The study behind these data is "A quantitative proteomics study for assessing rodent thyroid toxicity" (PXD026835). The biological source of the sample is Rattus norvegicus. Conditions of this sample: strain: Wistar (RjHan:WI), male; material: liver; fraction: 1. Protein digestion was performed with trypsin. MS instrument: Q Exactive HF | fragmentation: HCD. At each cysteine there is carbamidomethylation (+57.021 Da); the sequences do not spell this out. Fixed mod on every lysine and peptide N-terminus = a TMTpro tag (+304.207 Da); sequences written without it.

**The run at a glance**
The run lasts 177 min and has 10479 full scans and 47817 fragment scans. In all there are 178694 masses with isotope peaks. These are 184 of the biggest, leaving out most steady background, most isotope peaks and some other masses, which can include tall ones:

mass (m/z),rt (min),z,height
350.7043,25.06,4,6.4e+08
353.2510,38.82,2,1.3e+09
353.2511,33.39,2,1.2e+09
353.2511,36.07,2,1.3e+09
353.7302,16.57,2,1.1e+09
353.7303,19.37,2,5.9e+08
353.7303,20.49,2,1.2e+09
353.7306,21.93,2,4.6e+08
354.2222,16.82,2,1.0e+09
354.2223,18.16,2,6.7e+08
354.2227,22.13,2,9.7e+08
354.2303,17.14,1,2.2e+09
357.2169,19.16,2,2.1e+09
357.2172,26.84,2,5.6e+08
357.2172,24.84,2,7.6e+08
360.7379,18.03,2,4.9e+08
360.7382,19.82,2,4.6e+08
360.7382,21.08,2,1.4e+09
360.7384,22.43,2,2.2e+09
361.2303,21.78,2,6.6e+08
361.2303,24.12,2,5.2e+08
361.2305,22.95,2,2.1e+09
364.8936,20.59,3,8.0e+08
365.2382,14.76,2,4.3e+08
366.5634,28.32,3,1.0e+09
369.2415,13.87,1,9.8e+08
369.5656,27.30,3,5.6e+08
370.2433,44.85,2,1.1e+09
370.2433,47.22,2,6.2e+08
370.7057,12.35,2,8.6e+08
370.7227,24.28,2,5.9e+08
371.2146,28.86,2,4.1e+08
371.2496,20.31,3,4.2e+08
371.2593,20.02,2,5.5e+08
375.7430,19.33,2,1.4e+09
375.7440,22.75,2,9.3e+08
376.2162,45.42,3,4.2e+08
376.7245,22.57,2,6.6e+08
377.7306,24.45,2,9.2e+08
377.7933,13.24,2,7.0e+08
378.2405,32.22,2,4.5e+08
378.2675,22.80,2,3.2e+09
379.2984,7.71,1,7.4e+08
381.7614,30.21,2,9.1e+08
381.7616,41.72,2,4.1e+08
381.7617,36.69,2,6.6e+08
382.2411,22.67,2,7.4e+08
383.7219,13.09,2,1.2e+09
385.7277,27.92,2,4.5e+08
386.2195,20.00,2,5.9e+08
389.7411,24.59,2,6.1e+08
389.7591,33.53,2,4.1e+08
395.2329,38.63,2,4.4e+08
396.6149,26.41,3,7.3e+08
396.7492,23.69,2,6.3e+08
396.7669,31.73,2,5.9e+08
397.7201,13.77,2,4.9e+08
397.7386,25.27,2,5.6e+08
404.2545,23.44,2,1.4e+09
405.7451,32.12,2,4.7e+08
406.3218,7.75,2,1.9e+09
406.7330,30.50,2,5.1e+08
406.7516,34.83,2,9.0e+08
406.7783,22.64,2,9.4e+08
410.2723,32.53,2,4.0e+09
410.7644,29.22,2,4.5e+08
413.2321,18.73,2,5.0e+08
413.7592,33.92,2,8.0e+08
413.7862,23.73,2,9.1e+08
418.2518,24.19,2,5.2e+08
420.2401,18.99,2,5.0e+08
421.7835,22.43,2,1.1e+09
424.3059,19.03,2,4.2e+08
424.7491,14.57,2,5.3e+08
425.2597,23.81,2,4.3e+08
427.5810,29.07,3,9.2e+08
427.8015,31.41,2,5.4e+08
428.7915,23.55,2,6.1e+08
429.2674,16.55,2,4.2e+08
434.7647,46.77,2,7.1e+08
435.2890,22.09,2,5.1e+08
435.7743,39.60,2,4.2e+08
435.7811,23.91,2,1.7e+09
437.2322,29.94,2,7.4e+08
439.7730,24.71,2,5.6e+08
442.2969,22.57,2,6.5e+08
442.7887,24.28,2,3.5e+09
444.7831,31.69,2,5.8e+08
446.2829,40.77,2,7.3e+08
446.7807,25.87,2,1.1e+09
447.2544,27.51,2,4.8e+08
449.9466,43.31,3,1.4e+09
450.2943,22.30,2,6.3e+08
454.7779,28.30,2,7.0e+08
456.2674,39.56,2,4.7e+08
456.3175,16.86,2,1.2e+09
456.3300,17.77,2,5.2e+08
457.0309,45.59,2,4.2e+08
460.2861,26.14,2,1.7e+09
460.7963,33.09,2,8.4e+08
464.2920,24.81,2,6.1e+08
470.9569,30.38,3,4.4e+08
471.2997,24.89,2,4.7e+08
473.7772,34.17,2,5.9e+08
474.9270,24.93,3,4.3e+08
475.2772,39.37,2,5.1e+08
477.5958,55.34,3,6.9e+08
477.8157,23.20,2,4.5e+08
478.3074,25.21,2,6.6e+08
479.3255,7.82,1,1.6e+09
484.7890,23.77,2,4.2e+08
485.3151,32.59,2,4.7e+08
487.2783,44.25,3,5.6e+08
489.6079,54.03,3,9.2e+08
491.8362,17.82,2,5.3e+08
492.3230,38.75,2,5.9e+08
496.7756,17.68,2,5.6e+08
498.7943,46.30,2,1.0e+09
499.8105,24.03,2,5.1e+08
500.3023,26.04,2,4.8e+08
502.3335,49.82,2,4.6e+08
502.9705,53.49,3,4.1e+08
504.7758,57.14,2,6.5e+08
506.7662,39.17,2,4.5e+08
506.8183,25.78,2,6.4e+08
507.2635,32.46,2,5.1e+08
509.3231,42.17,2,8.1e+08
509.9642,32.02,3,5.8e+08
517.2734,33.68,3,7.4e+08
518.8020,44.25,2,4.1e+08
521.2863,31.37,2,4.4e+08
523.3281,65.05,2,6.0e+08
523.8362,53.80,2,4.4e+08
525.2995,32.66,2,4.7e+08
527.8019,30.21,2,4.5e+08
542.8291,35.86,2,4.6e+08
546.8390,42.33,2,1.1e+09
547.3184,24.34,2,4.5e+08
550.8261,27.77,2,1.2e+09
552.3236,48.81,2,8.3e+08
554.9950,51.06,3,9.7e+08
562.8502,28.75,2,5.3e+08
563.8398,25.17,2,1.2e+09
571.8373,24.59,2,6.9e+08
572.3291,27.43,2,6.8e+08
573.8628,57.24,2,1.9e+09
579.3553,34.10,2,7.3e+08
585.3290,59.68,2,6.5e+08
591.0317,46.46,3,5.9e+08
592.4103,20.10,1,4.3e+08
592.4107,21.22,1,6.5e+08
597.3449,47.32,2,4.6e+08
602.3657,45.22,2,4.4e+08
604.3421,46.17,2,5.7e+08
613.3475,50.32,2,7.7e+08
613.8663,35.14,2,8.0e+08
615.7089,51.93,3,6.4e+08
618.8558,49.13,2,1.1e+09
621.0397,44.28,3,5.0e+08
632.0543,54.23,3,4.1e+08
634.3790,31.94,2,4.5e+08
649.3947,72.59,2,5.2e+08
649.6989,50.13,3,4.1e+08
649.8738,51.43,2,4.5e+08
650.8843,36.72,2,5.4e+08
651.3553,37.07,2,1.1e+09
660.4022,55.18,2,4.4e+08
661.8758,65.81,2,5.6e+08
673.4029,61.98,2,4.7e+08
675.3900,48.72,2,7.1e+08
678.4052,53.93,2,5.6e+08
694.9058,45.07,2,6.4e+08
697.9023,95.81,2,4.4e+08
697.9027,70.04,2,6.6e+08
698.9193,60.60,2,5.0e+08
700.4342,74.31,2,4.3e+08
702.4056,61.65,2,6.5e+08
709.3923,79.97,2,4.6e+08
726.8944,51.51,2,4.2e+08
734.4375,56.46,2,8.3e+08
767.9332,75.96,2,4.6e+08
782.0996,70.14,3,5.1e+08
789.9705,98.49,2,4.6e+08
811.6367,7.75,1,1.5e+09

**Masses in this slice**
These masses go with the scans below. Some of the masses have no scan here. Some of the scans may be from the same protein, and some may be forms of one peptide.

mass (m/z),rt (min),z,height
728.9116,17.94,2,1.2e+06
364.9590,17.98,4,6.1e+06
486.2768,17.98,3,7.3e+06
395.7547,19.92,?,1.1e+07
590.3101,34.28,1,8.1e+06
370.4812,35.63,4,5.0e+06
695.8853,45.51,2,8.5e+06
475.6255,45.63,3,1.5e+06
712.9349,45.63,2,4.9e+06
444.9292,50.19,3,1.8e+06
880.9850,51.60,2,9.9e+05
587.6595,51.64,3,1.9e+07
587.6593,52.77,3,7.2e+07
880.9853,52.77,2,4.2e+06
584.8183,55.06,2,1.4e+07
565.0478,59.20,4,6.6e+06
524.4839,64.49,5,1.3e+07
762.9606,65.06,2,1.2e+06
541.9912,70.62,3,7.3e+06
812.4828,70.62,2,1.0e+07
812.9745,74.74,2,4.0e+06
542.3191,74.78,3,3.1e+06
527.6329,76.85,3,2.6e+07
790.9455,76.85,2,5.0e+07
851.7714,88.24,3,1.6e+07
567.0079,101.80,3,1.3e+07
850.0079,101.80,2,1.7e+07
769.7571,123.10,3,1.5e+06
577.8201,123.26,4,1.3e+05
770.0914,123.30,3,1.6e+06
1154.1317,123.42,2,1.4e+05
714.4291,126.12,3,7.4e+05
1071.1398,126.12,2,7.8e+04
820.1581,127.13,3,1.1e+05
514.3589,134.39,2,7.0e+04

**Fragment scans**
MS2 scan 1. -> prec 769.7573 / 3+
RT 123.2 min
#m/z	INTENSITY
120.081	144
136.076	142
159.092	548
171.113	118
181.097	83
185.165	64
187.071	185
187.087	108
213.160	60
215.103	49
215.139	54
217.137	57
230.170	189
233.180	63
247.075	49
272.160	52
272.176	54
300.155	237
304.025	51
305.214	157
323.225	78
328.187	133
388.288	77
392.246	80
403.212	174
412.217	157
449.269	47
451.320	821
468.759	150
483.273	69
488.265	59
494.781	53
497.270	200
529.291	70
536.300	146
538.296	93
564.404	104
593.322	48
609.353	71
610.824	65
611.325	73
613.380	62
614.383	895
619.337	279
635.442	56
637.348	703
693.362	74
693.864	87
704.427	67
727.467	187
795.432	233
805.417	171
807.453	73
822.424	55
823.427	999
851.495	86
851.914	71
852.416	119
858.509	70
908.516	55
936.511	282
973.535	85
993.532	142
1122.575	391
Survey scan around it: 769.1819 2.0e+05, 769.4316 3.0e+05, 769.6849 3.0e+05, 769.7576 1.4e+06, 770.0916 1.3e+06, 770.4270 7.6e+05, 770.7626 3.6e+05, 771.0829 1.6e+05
Rank 1: SGSTWIGEIVDMIYK [99%]
Source protein: Sulfotransferase 1E1 (Sult1e1, P52844)
Ions assigned: 136.076 immonium Y, 159.092 immonium W, 171.113 int IG, 185.165 int IV-28, 187.071 int GE, 213.160 int IV, 215.103 int VD, 247.075 int DM, 300.155 int IGE, 305.214 tag ion, 328.187 int IVD, 392.246 b1, 449.269 b2, 451.320 y1, 536.300 b3, 609.353 a4, 614.383 y2, 619.337 b4-18, 637.348 b4, 727.467 y3, 795.432 a5, 805.417 b5-18, 823.427 b5, 858.509 y4, 908.516 a6, 936.511 b6, 973.535 y5, 993.532 b7, 1122.575 b8

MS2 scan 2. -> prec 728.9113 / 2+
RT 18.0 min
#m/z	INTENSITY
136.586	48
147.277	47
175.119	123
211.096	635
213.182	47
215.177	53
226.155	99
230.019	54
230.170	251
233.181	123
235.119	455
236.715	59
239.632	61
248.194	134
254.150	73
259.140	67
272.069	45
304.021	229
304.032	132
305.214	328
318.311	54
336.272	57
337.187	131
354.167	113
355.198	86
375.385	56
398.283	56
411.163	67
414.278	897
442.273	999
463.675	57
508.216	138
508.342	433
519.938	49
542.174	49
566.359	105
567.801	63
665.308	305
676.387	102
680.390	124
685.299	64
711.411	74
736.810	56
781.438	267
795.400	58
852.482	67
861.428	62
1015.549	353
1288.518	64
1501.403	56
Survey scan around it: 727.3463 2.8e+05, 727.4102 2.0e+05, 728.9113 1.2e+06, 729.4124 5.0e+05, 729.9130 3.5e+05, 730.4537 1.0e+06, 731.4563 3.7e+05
Rank 1: HPHTGDGK [95%]
Source protein: Death-associated protein 1 (Dap, Q9QX67)
Ions assigned: 305.214 tag ion, 411.163 int HTGD, 414.278 a1, 442.273 b1, 508.216 int PHTGD, 508.342 y2, 676.387 b3, 680.390 y4, 781.438 y5, 1015.549 y7

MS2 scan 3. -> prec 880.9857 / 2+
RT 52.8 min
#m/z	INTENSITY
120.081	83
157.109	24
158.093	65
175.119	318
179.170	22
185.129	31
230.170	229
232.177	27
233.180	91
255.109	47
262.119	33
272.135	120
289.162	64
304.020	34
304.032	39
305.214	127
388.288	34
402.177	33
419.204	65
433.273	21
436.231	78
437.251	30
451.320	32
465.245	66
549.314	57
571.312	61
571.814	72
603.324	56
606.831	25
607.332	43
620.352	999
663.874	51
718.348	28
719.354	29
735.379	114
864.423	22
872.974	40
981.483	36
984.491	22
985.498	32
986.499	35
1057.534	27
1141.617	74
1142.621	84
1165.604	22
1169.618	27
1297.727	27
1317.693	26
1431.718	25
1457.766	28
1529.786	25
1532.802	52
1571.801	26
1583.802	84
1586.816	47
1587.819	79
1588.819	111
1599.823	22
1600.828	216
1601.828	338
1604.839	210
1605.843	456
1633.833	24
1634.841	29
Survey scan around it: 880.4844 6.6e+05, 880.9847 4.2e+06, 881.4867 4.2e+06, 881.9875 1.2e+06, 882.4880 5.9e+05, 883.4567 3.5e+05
Rank 1: CKEDAIFNR [99%]
Source protein: Sulfotransferase 1E1 (Sult1e1, P52844)
Ions assigned: 120.081 immonium F, 157.109 y1-18, 158.093 y1-17, 175.119 y1, 185.129 int AI, 262.119 int FN, 272.135 y2-17, 289.162 y2, 305.214 tag ion, 419.204 y3-17, 436.231 y3, 437.251 a1, 465.245 b1, 549.314 y4, 571.312 b4^2, 571.814 b4^2+i, 603.324 y5-17, 606.831 b5^2, 620.352 y5, 718.348 y6-17, 735.379 y6, 864.423 y7, 1141.617 b4, 1142.621 b4+i

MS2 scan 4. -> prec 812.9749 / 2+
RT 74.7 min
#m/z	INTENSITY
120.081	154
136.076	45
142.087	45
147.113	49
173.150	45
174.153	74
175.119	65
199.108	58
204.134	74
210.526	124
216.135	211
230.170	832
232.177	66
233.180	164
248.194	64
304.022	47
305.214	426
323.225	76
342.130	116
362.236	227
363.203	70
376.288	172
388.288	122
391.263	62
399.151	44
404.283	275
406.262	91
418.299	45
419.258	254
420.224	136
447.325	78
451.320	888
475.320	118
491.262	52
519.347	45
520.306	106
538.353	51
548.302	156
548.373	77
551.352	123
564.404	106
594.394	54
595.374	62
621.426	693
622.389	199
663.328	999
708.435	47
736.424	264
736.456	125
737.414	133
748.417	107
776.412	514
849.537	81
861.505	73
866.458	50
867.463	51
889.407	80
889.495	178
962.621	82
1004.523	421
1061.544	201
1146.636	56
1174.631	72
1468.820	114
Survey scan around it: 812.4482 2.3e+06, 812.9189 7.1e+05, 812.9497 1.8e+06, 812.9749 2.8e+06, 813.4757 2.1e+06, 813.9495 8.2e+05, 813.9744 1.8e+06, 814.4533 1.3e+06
Rank 1: NEDLIN[Deamidated]GIK [99%]
Source protein: Sulfotransferase 1E1 (Sult1e1, P52844)
Ions assigned: 305.214 tag ion, 391.263 a1, 419.258 b1, 451.320 y1, 520.306 a2, 548.302 b2, 564.404 y2, 621.426 y3, 663.328 b3, 736.456 y4, 748.417 a4, 776.412 b4, 849.537 y5, 861.505 a5, 889.495 b5, 962.621 y6, 1004.523 b6, 1061.544 b7, 1146.636 a8, 1174.631 b8

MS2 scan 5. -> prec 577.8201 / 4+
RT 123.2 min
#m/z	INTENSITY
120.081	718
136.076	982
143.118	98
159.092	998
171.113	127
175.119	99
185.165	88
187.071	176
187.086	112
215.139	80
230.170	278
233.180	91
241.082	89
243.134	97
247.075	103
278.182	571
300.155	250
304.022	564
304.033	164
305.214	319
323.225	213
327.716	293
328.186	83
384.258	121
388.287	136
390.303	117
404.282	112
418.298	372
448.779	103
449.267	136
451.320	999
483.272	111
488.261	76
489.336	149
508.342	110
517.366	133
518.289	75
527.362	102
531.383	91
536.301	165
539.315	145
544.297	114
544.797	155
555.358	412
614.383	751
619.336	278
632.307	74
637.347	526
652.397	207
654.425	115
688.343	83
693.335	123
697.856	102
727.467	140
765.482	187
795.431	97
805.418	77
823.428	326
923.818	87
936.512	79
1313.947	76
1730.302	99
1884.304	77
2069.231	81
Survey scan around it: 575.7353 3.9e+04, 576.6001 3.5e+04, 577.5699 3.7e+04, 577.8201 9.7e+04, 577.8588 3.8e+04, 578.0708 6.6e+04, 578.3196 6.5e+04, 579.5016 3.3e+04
Rank 1: SGSTWIGEIVDMIYK via the M+1 peak [99%]
Source protein: Sulfotransferase 1E1 (Sult1e1, P52844)
Ions assigned: 136.076 immonium Y, 159.092 immonium W, 300.155 int IGE, 305.214 tag ion, 328.186 int IVD, 449.267 b2, 451.320 y1, 518.289 b3-18, 536.301 b3, 614.383 y2, 619.336 b4-18, 637.347 b4, 727.467 y3, 795.431 a5, 805.418 b5-18, 823.428 b5, 936.512 b6

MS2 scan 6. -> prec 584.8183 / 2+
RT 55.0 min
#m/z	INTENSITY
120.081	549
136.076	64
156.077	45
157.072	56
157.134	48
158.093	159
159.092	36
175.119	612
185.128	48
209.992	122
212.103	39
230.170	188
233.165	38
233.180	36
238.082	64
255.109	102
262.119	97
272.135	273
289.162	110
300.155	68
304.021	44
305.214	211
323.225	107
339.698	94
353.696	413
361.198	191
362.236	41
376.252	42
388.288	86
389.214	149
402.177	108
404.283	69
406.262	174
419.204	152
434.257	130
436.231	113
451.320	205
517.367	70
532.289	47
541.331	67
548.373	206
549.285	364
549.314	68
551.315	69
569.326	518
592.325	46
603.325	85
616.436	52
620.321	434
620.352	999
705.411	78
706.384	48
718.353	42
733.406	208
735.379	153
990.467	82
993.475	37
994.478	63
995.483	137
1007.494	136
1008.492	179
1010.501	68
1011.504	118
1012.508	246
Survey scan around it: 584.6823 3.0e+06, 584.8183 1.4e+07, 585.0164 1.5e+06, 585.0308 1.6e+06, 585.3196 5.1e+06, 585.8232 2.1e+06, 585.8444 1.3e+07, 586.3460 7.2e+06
Relative to scan 3, the neutral mass is about 592.33 Da lighter. Recurring here: that scan's y1, y2, y3, y4, y5 and y6. Moved by the same mass: that scan's b4 to 549.285 (b2 here).
Rank 1: EDAIFNR [99%]
Source protein: Sulfotransferase 1E1 (Sult1e1, P52844)
Ions assigned: 120.081 immonium F, 157.134 int AI-28, 158.093 y1-17, 175.119 y1, 185.128 int AI, 262.119 int FN, 272.135 y2-17, 289.162 y2, 300.155 int DAI, 305.214 tag ion, 406.262 a1, 419.204 y3-17, 434.257 b1, 436.231 y3, 532.289 y4-17, 549.285 b2, 549.314 y4, 592.325 a3, 603.325 y5-17, 620.321 b3, 620.352 y5, 705.411 a4, 718.353 y6-17, 733.406 b4, 735.379 y6

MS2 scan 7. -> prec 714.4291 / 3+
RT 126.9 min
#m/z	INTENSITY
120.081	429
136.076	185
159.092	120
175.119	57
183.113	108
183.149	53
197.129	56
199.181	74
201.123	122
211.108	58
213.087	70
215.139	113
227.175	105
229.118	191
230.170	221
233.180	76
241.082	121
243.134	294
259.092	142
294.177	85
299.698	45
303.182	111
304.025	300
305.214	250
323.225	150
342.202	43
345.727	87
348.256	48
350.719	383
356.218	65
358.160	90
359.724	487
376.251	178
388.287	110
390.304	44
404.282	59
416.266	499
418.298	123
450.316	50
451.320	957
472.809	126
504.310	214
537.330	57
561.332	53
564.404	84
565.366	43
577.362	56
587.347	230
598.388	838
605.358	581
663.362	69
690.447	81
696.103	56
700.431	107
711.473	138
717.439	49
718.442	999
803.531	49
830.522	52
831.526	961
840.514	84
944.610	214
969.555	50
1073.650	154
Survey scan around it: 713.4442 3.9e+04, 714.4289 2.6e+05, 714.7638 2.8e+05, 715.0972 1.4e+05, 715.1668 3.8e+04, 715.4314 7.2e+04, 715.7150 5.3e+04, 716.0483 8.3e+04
Rank 1: AQTLLLEVEEIFK [99%]
Source protein: Ectonucleoside triphosphate diphosphohydrolase 5 (Entpd5, Q6P6S9)
Ions assigned: 120.081 immonium F, 197.129 int TL-18, 199.181 int LL-28, 201.123 int EV-28, 211.108 int EV-18, 215.139 int TL, 227.175 int LL, 229.118 int EV, 241.082 int EE-18, 243.134 int LE, 259.092 int EE, 299.698 y2^2, 305.214 tag ion, 342.202 int LEV, 348.256 a1, 356.218 int LLE, 358.160 int EVE, 376.251 b1, 451.320 y1, 504.310 b2, 577.362 a3, 587.347 b3-18, 598.388 y2, 605.358 b3, 690.447 a4, 700.431 b4-18, 711.473 y3, 718.442 b4, 803.531 a5, 831.526 b5, 840.514 y4, 944.610 b6, 969.555 y5, 1073.650 b7

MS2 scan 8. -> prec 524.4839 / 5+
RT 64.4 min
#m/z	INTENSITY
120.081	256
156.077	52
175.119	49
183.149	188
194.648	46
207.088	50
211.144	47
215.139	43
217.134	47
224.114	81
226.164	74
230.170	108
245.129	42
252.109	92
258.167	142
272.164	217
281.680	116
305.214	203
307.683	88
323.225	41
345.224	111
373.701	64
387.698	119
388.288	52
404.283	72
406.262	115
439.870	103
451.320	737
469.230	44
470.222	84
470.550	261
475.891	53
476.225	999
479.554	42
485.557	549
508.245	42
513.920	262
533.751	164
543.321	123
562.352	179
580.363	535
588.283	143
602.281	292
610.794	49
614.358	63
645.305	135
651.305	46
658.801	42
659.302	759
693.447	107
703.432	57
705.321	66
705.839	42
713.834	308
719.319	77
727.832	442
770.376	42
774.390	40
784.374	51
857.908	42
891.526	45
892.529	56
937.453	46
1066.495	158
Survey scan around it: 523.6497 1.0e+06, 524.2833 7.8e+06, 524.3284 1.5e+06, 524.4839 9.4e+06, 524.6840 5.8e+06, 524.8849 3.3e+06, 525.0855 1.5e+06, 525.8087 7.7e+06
Rank 1: none found

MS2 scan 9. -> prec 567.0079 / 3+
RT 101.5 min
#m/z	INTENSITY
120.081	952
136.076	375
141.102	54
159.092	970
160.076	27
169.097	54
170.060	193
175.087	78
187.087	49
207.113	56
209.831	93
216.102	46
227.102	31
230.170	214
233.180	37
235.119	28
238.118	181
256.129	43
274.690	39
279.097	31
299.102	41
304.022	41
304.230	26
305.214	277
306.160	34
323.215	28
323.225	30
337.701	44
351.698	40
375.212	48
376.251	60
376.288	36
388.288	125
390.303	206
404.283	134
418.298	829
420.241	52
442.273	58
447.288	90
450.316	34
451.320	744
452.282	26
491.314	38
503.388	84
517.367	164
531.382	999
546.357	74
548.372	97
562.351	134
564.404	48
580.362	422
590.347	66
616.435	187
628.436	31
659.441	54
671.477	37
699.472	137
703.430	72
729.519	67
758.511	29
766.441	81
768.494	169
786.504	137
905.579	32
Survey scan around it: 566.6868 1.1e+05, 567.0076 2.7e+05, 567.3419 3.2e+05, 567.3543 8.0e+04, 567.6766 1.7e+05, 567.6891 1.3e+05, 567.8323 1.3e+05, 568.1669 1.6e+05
Rank 1: LLPASFWEK [99%]
Source protein: Sulfotransferase 1E1 (Sult1e1, P52844)
Ions assigned: 120.081 immonium F, 141.102 int PA-28, 159.092 immonium W, 169.097 int PA, 238.118 int PAS-18, 256.129 int PAS, 305.214 tag ion, 375.212 y3-17^2, 390.303 a1, 418.298 b1, 451.320 y1, 503.388 a2, 531.382 b2, 562.351 y2-18, 580.362 y2, 628.436 b3, 671.477 a4, 699.472 b4, 758.511 a5, 766.441 y3, 768.494 b5-18, 786.504 b5

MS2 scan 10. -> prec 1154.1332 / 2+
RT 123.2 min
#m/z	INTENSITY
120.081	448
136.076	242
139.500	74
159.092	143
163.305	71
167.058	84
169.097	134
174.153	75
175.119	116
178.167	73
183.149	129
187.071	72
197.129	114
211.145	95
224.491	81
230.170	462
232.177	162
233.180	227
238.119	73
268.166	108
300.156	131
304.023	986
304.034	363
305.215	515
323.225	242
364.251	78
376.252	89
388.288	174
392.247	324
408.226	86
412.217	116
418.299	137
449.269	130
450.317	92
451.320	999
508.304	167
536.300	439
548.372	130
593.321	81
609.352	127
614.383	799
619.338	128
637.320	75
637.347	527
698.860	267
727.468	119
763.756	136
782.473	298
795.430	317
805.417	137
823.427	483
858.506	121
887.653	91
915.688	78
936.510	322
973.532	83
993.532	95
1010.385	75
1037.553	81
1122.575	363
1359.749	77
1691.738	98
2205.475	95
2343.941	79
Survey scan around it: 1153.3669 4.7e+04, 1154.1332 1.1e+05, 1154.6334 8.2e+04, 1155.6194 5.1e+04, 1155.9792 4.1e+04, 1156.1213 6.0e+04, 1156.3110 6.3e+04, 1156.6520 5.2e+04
The same neutral mass as scan 1, at another charge and at about the same time. The peaks in common include scan 1's b6, b7, b8, y1, y2, y3, y4 and y5.
Rank 1: SGSTWIGEIVDMIYK [99%]
Source protein: Sulfotransferase 1E1 (Sult1e1, P52844)
Ions assigned: 136.076 immonium Y, 159.092 immonium W, 187.071 int GE, 300.156 int IGE, 305.215 tag ion, 364.251 a1, 392.247 b1, 449.269 b2, 451.320 y1, 508.304 a3, 536.300 b3, 609.352 a4, 614.383 y2, 619.338 b4-18, 637.347 b4, 727.468 y3, 795.430 a5, 805.417 b5-18, 823.427 b5, 858.506 y4, 936.510 b6, 973.532 y5, 993.532 b7, 1122.575 b8

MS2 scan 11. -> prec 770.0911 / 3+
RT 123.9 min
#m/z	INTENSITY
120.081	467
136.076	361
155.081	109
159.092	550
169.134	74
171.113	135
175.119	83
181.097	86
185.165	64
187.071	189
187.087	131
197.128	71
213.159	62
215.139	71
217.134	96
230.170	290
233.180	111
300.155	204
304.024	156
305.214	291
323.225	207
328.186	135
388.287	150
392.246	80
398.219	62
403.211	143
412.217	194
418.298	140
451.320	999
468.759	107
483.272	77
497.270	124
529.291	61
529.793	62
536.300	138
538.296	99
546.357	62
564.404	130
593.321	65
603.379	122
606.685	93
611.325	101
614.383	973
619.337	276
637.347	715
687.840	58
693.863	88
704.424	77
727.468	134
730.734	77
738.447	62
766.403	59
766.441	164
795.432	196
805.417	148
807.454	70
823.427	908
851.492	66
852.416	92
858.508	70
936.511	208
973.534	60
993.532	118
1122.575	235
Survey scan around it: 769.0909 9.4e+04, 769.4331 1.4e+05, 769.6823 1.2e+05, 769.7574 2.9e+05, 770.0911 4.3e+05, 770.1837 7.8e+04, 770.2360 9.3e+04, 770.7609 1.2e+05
Rank 1: SGSTWIGEIVDMIYK via the M+1 peak [99%]
Source protein: Sulfotransferase 1E1 (Sult1e1, P52844)
Ions assigned: 136.076 immonium Y, 159.092 immonium W, 171.113 int IG, 185.165 int IV-28, 187.071 int GE, 213.159 int IV, 300.155 int IGE, 305.214 tag ion, 328.186 int IVD, 392.246 b1, 451.320 y1, 536.300 b3, 614.383 y2, 619.337 b4-18, 637.347 b4, 727.468 y3, 795.432 a5, 805.417 b5-18, 823.427 b5, 858.508 y4, 936.511 b6, 973.534 y5, 993.532 b7, 1122.575 b8

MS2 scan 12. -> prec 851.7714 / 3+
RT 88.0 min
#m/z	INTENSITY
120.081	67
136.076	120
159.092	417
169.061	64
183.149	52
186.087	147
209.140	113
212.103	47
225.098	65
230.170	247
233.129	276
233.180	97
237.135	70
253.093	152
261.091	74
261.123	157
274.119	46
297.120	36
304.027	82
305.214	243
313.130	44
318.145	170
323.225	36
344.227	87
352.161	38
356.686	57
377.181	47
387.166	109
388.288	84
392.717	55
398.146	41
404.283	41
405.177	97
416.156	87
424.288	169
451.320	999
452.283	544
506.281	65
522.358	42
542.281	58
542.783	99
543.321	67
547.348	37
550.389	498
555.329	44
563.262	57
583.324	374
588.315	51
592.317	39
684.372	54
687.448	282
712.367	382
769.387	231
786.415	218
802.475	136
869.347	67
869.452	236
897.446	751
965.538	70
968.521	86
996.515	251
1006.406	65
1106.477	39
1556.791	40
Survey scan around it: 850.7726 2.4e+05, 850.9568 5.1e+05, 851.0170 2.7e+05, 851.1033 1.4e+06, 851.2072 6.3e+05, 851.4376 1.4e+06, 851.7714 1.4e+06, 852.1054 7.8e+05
Rank 1: FMEGQVPYGSWYDHVK via the M+2 peak [99%]
Source protein: Sulfotransferase 1E1 (Sult1e1, P52844)
Ions assigned: 120.081 immonium F, 136.076 immonium Y, 159.092 immonium W, 186.087 int GQ, 209.140 int HV-28, 225.098 int DH-28, 233.129 int PY-28, 237.135 int HV, 253.093 int DH, 261.091 int ME, 261.123 int PY, 274.119 int SW, 305.214 tag ion, 318.145 int PYG, 344.227 y3^2, 352.161 int DHV, 405.177 int PYGS, 416.156 int YDH, 424.288 a1, 451.320 y1, 452.283 b1, 550.389 y2, 555.329 a2, 583.324 b2, 684.372 a3, 687.448 y3, 712.367 b3, 769.387 b4, 802.475 y4, 869.452 a5, 897.446 b5, 965.538 y5, 968.521 a6, 996.515 b6

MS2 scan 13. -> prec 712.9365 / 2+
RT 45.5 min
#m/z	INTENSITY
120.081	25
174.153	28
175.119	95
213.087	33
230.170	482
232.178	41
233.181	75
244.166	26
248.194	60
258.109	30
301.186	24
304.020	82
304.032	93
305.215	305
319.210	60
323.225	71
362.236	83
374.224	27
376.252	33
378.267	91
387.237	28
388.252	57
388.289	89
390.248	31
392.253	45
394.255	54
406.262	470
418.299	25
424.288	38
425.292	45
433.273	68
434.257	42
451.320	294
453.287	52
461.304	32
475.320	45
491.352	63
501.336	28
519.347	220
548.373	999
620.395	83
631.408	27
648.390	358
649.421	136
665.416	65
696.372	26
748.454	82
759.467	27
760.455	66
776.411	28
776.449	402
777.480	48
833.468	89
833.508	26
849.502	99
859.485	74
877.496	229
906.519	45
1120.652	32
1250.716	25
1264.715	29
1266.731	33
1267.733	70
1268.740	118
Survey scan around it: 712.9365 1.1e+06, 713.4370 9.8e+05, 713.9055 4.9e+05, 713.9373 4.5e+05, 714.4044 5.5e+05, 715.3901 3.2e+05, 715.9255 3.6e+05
Rank 1: TLEQTPK [99%]
Source protein: Ectonucleoside triphosphate diphosphohydrolase 5 (Entpd5, Q6P6S9)
Ions assigned: 258.109 int EQ, 305.215 tag ion, 378.267 a1, 406.262 b1, 451.320 y1, 491.352 a2, 501.336 b2-18, 519.347 b2, 548.373 y2, 620.395 a3, 631.408 y3-18, 648.390 b3, 649.421 y3, 748.454 a4, 759.467 y4-18, 760.455 y4-17, 776.449 b4, 777.480 y4, 849.502 a5, 859.485 b5-18, 877.496 b5, 906.519 y5

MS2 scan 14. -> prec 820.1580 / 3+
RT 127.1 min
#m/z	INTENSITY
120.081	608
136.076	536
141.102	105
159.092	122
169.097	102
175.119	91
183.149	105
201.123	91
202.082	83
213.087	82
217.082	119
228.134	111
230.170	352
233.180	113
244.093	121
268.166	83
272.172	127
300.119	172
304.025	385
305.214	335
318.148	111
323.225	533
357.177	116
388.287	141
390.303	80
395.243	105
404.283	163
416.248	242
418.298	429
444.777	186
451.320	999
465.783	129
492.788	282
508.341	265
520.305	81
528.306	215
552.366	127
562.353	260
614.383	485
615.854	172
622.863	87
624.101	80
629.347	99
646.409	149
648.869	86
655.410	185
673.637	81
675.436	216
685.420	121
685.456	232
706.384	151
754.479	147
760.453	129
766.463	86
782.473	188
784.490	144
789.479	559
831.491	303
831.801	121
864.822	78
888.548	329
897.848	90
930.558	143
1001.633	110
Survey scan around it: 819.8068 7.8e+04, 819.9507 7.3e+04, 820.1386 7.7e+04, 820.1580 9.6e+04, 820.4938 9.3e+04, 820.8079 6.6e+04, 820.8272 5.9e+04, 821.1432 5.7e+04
Rank 1: VSALNVLQDLGLFGLYK [99%]
Source protein: Electrogenic aspartate/glutamate antiporter SLC25A12, mitochondrial (Slc25a12, F1LX07)
Ions assigned: 120.081 immonium F, 136.076 immonium Y, 305.214 tag ion, 357.177 int LQD, 404.283 b1, 451.320 y1, 562.353 b3, 614.383 y2, 675.436 b4, 784.490 y4, 789.479 b5, 888.548 b6, 1001.633 b7

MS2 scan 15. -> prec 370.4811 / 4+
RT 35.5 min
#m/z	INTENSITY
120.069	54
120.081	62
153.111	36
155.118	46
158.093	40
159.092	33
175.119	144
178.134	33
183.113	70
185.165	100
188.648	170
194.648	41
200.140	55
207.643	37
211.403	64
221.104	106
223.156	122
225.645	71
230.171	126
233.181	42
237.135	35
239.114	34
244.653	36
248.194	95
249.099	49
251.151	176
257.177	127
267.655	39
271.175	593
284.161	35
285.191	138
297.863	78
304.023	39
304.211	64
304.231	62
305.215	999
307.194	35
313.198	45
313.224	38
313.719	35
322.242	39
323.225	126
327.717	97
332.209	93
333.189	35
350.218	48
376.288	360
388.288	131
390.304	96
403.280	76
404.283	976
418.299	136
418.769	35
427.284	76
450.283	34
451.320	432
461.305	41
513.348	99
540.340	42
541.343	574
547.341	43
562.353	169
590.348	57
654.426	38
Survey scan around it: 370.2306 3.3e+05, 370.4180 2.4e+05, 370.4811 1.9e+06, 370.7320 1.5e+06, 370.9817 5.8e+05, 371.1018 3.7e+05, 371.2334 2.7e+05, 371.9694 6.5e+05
Rank 1: unidentified

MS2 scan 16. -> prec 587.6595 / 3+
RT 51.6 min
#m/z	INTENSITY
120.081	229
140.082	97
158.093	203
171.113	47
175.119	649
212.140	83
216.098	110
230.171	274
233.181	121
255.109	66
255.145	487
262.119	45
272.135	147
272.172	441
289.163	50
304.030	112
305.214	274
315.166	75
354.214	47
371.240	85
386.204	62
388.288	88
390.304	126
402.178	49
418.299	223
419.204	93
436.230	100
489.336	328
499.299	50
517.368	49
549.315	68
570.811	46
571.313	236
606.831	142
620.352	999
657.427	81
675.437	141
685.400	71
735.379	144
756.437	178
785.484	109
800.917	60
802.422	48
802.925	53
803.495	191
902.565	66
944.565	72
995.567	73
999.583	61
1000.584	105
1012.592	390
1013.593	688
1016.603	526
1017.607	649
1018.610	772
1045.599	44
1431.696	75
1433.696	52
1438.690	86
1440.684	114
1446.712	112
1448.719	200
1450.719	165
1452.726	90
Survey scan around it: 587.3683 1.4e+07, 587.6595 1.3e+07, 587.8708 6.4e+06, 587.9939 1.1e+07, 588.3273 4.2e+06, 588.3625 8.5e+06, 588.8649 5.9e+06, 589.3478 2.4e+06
The same neutral mass as scan 3, at another charge. Recurring here: that scan's b4^2, b5^2, y1, y2, y3, y4, y5 and y6.
Rank 1: CKEDAIFNR [99%]
Source protein: Sulfotransferase 1E1 (Sult1e1, P52844)
Ions assigned: 120.081 immonium F, 158.093 y1-17, 175.119 y1, 272.135 y2-17, 289.163 y2, 305.214 tag ion, 419.204 y3-17, 436.230 y3, 549.315 y4, 571.313 b4^2, 606.831 b5^2, 620.352 y5, 735.379 y6
Probable co-eluting peptide: LAVSQVPR, charge 2, m/z 587.37; its peaks: 272.172 y2, 371.240 y3, 489.336 b2, 499.299 y4, 675.437 b4, 685.400 y6, 756.437 y7, 803.495 b5, 902.565 b6

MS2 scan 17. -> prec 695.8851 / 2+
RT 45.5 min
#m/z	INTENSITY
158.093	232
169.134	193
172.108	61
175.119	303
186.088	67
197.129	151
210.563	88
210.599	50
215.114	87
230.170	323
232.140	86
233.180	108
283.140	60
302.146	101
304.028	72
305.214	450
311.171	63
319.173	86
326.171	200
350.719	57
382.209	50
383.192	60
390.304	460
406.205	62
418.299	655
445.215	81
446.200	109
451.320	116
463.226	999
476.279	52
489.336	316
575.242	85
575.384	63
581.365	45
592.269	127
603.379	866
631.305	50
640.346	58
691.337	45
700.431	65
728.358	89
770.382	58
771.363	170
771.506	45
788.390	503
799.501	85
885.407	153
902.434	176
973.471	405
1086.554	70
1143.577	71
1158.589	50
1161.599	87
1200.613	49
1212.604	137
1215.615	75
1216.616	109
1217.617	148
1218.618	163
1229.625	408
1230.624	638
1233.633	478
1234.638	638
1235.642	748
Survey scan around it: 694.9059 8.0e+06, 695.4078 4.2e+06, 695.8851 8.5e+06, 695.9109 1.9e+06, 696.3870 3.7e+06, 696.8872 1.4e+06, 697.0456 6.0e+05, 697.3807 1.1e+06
Rank 1: IANPVEGSSGR [99%]
Source protein: Poly(rC) binding protein 1 (Pcbp1, A0A8I6AH91)
Ions assigned: 158.093 y1-17, 169.134 int PV-28, 175.119 y1, 186.088 int AN, 197.129 int PV, 215.114 y2-17, 232.140 y2, 283.140 int ANP, 302.146 y3-17, 305.214 tag ion, 311.171 int NPV, 319.173 y3, 326.171 int PVE, 382.209 int ANPV, 383.192 int PVEG, 390.304 a1, 406.205 y4, 418.299 b1, 445.215 y5-18, 446.200 y5-17, 463.226 y5, 489.336 b2, 575.242 y6-17, 575.384 a3, 592.269 y6, 603.379 b3, 691.337 y7, 700.431 b4, 770.382 y8-18, 771.363 y8-17, 771.506 a5, 788.390 y8, 799.501 b5, 885.407 y9-17, 902.434 y9, 973.471 y10

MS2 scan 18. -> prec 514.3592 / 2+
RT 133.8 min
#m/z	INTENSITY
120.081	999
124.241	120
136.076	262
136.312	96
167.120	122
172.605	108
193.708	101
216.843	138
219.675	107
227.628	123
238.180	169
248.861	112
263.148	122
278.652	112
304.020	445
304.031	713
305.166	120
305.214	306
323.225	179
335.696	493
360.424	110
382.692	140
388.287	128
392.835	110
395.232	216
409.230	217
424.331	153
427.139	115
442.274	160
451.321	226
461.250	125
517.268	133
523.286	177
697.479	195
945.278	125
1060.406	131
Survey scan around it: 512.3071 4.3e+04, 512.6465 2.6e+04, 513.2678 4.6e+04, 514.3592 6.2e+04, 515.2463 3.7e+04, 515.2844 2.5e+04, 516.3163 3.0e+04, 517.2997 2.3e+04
Rank 1: not identified

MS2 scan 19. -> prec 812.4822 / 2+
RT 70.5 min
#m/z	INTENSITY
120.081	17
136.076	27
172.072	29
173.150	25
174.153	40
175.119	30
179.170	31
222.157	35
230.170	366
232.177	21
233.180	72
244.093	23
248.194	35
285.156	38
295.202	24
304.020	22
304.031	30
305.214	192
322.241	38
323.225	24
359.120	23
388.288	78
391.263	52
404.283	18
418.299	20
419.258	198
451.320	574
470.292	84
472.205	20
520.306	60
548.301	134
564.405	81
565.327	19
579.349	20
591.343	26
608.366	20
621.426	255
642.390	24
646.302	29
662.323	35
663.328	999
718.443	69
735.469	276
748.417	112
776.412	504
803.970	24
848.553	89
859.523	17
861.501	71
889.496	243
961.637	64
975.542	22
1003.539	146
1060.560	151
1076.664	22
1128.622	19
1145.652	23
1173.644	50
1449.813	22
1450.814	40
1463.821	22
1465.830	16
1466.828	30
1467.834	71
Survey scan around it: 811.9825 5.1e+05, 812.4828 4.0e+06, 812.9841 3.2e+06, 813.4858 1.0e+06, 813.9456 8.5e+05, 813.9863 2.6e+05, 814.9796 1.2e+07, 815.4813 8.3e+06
Relative to scan 4, this peptide measures about 0.99 Da lighter. Recurring here: that scan's b1, b2, b3, b4, b5, y1, y2 and y3. Moved by the same mass: that scan's b6 to 1003.539, b7 to 1060.560, b8 to 1173.644, y4 to 735.469, y5 to 848.553.
Rank 1: NEDLINGIK [99%]
Source protein: Sulfotransferase 1E1 (Sult1e1, P52844)
Ions assigned: 172.072 int NG, 285.156 int ING, 305.214 tag ion, 391.263 a1, 419.258 b1, 451.320 y1, 520.306 a2, 548.301 b2, 564.405 y2, 621.426 y3, 646.302 b3-17, 663.328 b3, 718.443 y4-17, 735.469 y4, 748.417 a4, 776.412 b4, 803.970 p-17^2, 848.553 y5, 861.501 a5, 889.496 b5, 961.637 y6, 975.542 a6, 1003.539 b6, 1060.560 b7, 1076.664 y7, 1145.652 a8, 1173.644 b8

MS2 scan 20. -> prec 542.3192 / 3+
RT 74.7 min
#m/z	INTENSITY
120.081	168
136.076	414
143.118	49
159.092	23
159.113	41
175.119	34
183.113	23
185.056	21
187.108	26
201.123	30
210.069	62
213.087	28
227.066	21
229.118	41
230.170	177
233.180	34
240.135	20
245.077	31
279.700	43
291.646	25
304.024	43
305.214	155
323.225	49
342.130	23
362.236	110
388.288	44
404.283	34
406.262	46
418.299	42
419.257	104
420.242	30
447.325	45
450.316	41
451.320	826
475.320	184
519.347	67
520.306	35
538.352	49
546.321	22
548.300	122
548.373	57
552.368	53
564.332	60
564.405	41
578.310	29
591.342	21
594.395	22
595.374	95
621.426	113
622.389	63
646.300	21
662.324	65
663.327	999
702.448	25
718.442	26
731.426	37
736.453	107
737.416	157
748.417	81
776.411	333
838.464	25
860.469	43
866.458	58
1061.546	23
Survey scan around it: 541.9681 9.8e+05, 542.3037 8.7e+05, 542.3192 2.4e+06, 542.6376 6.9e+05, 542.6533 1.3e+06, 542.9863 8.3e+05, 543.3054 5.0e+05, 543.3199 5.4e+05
Same neutral mass as scan 4, at another charge and at about the same time. Recurring here: scan 4's b2, b3, b4, b7, y1, y2, y3 and y4.
Rank 1: NEDLIN[Deamidated]GIK [99%]
Source protein: Sulfotransferase 1E1 (Sult1e1, P52844)
Ions assigned: 201.123 int DL-28, 227.066 int ED-18, 229.118 int DL, 245.077 int ED, 305.214 tag ion, 419.257 b1, 451.320 y1, 520.306 a2, 548.300 b2, 564.405 y2, 621.426 y3, 646.300 b3-17, 663.327 b3, 718.442 y4-18, 736.453 y4, 748.417 a4, 776.411 b4, 1061.546 b7

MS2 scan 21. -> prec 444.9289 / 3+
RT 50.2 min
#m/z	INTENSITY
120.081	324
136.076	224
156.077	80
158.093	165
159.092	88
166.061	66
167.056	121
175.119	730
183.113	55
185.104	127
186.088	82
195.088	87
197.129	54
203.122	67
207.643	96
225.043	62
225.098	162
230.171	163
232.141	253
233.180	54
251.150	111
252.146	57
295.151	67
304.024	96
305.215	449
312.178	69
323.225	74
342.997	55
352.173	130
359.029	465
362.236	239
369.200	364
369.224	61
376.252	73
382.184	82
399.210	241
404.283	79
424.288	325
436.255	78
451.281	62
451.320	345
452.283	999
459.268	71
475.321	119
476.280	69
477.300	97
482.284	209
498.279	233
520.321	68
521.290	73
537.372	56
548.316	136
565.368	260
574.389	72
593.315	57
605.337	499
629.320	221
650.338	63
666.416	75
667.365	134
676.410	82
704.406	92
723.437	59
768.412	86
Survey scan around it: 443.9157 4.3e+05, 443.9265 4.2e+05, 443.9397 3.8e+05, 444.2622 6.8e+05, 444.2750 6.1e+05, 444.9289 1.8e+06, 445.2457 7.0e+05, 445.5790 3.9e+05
Rank 1: FLTGQLHGR [99%]
Source protein: Ectonucleoside triphosphate diphosphohydrolase 5 (Entpd5, Q6P6S9)
Ions assigned: 120.081 immonium F, 158.093 y1-17, 175.119 y1, 185.104 y3^2, 186.088 int GQ, 195.088 int HG, 232.141 y2, 251.150 int LH, 305.215 tag ion, 352.173 y3-17, 369.200 y3, 424.288 a1, 452.283 b1, 482.284 y4, 537.372 a2, 565.368 b2, 593.315 y5-17, 650.338 y6-17, 666.416 b3, 667.365 y6, 723.437 b4, 768.412 y7

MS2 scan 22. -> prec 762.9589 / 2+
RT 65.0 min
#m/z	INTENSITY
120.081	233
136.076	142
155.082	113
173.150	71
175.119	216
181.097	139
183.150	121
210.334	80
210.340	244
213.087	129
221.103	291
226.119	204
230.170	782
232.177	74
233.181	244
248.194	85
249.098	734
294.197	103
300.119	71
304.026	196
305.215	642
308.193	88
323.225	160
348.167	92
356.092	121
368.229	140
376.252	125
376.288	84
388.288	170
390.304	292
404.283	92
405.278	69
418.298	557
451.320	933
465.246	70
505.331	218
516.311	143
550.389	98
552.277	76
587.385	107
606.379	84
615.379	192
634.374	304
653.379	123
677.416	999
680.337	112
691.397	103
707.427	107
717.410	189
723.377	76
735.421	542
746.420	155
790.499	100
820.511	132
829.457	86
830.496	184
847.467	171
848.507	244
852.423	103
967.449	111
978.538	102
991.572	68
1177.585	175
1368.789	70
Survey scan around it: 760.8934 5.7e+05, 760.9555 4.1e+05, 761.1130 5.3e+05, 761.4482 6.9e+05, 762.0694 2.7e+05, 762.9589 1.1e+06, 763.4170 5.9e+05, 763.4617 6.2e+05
Rank 1: LSETLPEK [99%]
Source protein: 5-phosphohydroxy-L-lysine phospho-lyase (Phykpl, A0A8J8XD81)
Ions assigned: 305.215 tag ion, 390.304 a1, 418.298 b1, 451.320 y1, 505.331 b2, 606.379 a3, 634.374 b3, 677.416 y3, 707.427 a4, 717.410 b4-18, 735.421 b4, 790.499 y4, 820.511 a5, 830.496 b5-18, 848.507 b5

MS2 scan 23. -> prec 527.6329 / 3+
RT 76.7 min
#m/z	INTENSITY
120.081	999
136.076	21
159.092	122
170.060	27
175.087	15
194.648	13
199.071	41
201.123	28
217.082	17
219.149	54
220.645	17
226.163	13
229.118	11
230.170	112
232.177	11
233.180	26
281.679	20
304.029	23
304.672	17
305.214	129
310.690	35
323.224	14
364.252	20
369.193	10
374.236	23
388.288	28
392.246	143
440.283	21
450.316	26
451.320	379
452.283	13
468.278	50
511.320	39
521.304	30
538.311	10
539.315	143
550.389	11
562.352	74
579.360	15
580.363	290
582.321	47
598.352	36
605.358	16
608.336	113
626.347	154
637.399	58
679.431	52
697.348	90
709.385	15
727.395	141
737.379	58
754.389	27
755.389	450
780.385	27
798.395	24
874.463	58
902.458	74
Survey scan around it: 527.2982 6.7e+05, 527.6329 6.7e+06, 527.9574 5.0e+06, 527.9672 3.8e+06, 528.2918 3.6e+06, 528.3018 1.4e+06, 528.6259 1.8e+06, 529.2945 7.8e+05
Rank 1: SFSEFVEK [99%]
Source protein: Sulfotransferase 1E1 (Sult1e1, P52844)
Ions assigned: 120.081 immonium F, 199.071 int SE-18, 201.123 int VE-28, 217.082 int SE, 226.163 y1^2, 229.118 int VE, 281.679 y2-18^2, 305.214 tag ion, 364.252 a1, 392.246 b1, 451.320 y1, 511.320 a2, 521.304 b2-18, 539.315 b2, 562.352 y2-18, 580.363 y2, 598.352 a3, 608.336 b3-18, 626.347 b3, 679.431 y3, 727.395 a4, 737.379 b4-18, 755.389 b4, 874.463 a5, 902.458 b5

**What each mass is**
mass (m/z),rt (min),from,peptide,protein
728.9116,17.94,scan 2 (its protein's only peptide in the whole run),HPHTGDGK,Dap (rests on one peptide)
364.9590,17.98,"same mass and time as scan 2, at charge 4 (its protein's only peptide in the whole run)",HPHTGDGK,Dap (rests on one peptide)
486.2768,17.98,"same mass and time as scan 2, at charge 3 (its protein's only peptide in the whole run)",HPHTGDGK,Dap (rests on one peptide)
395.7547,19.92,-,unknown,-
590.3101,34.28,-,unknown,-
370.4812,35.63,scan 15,unknown,-
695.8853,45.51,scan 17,IANPVEGSSGR,Pcbp1
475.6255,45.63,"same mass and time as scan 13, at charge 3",TLEQTPK,Entpd5
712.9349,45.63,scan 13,TLEQTPK,Entpd5
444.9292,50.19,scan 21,FLTGQLHGR,Entpd5
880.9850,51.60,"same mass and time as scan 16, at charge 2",CKEDAIFNR,Sult1e1
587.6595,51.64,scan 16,CKEDAIFNR,Sult1e1
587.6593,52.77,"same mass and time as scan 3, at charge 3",CKEDAIFNR,Sult1e1
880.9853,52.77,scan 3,CKEDAIFNR,Sult1e1
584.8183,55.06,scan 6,EDAIFNR,Sult1e1
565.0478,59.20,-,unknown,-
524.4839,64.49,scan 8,unknown,-
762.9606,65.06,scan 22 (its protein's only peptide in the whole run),LSETLPEK,Phykpl (rests on one peptide)
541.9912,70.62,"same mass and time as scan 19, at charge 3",NEDLINGIK,Sult1e1
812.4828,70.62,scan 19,NEDLINGIK,Sult1e1
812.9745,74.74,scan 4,NEDLIN[Deamidated]GIK,Sult1e1
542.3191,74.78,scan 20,NEDLIN[Deamidated]GIK,Sult1e1
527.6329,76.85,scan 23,SFSEFVEK,Sult1e1
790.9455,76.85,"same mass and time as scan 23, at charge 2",SFSEFVEK,Sult1e1
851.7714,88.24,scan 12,FMEGQVPYGSWYDHVK via the M+2 peak,Sult1e1
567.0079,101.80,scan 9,LLPASFWEK,Sult1e1
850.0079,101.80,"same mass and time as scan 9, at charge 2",LLPASFWEK,Sult1e1
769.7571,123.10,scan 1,SGSTWIGEIVDMIYK,Sult1e1
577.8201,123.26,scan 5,SGSTWIGEIVDMIYK via the M+1 peak,Sult1e1
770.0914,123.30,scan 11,SGSTWIGEIVDMIYK via the M+1 peak,Sult1e1
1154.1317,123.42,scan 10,SGSTWIGEIVDMIYK,Sult1e1
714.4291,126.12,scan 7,AQTLLLEVEEIFK,Entpd5
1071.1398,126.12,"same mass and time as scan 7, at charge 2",AQTLLLEVEEIFK,Entpd5
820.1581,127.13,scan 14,VSALNVLQDLGLFGLYK,Slc25a12
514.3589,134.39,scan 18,unknown,-

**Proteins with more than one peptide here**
- Scans 1, 3, 4, 5, 6, 9, 10, 11, 12, 16, 19, 20 and 23: 7 peptides of Sulfotransferase 1E1 (Sult1e1, P52844). These scans cover residues 49-63, 70-78, 86-94, 113-121 and 154-177 of its 295 residues.
- Scans 7, 13 and 21: 3 peptides of Ectonucleoside triphosphate diphosphohydrolase 5 (Entpd5, Q6P6S9). These scans cover residues 140-152, 181-189 and 215-221 of its 427 residues.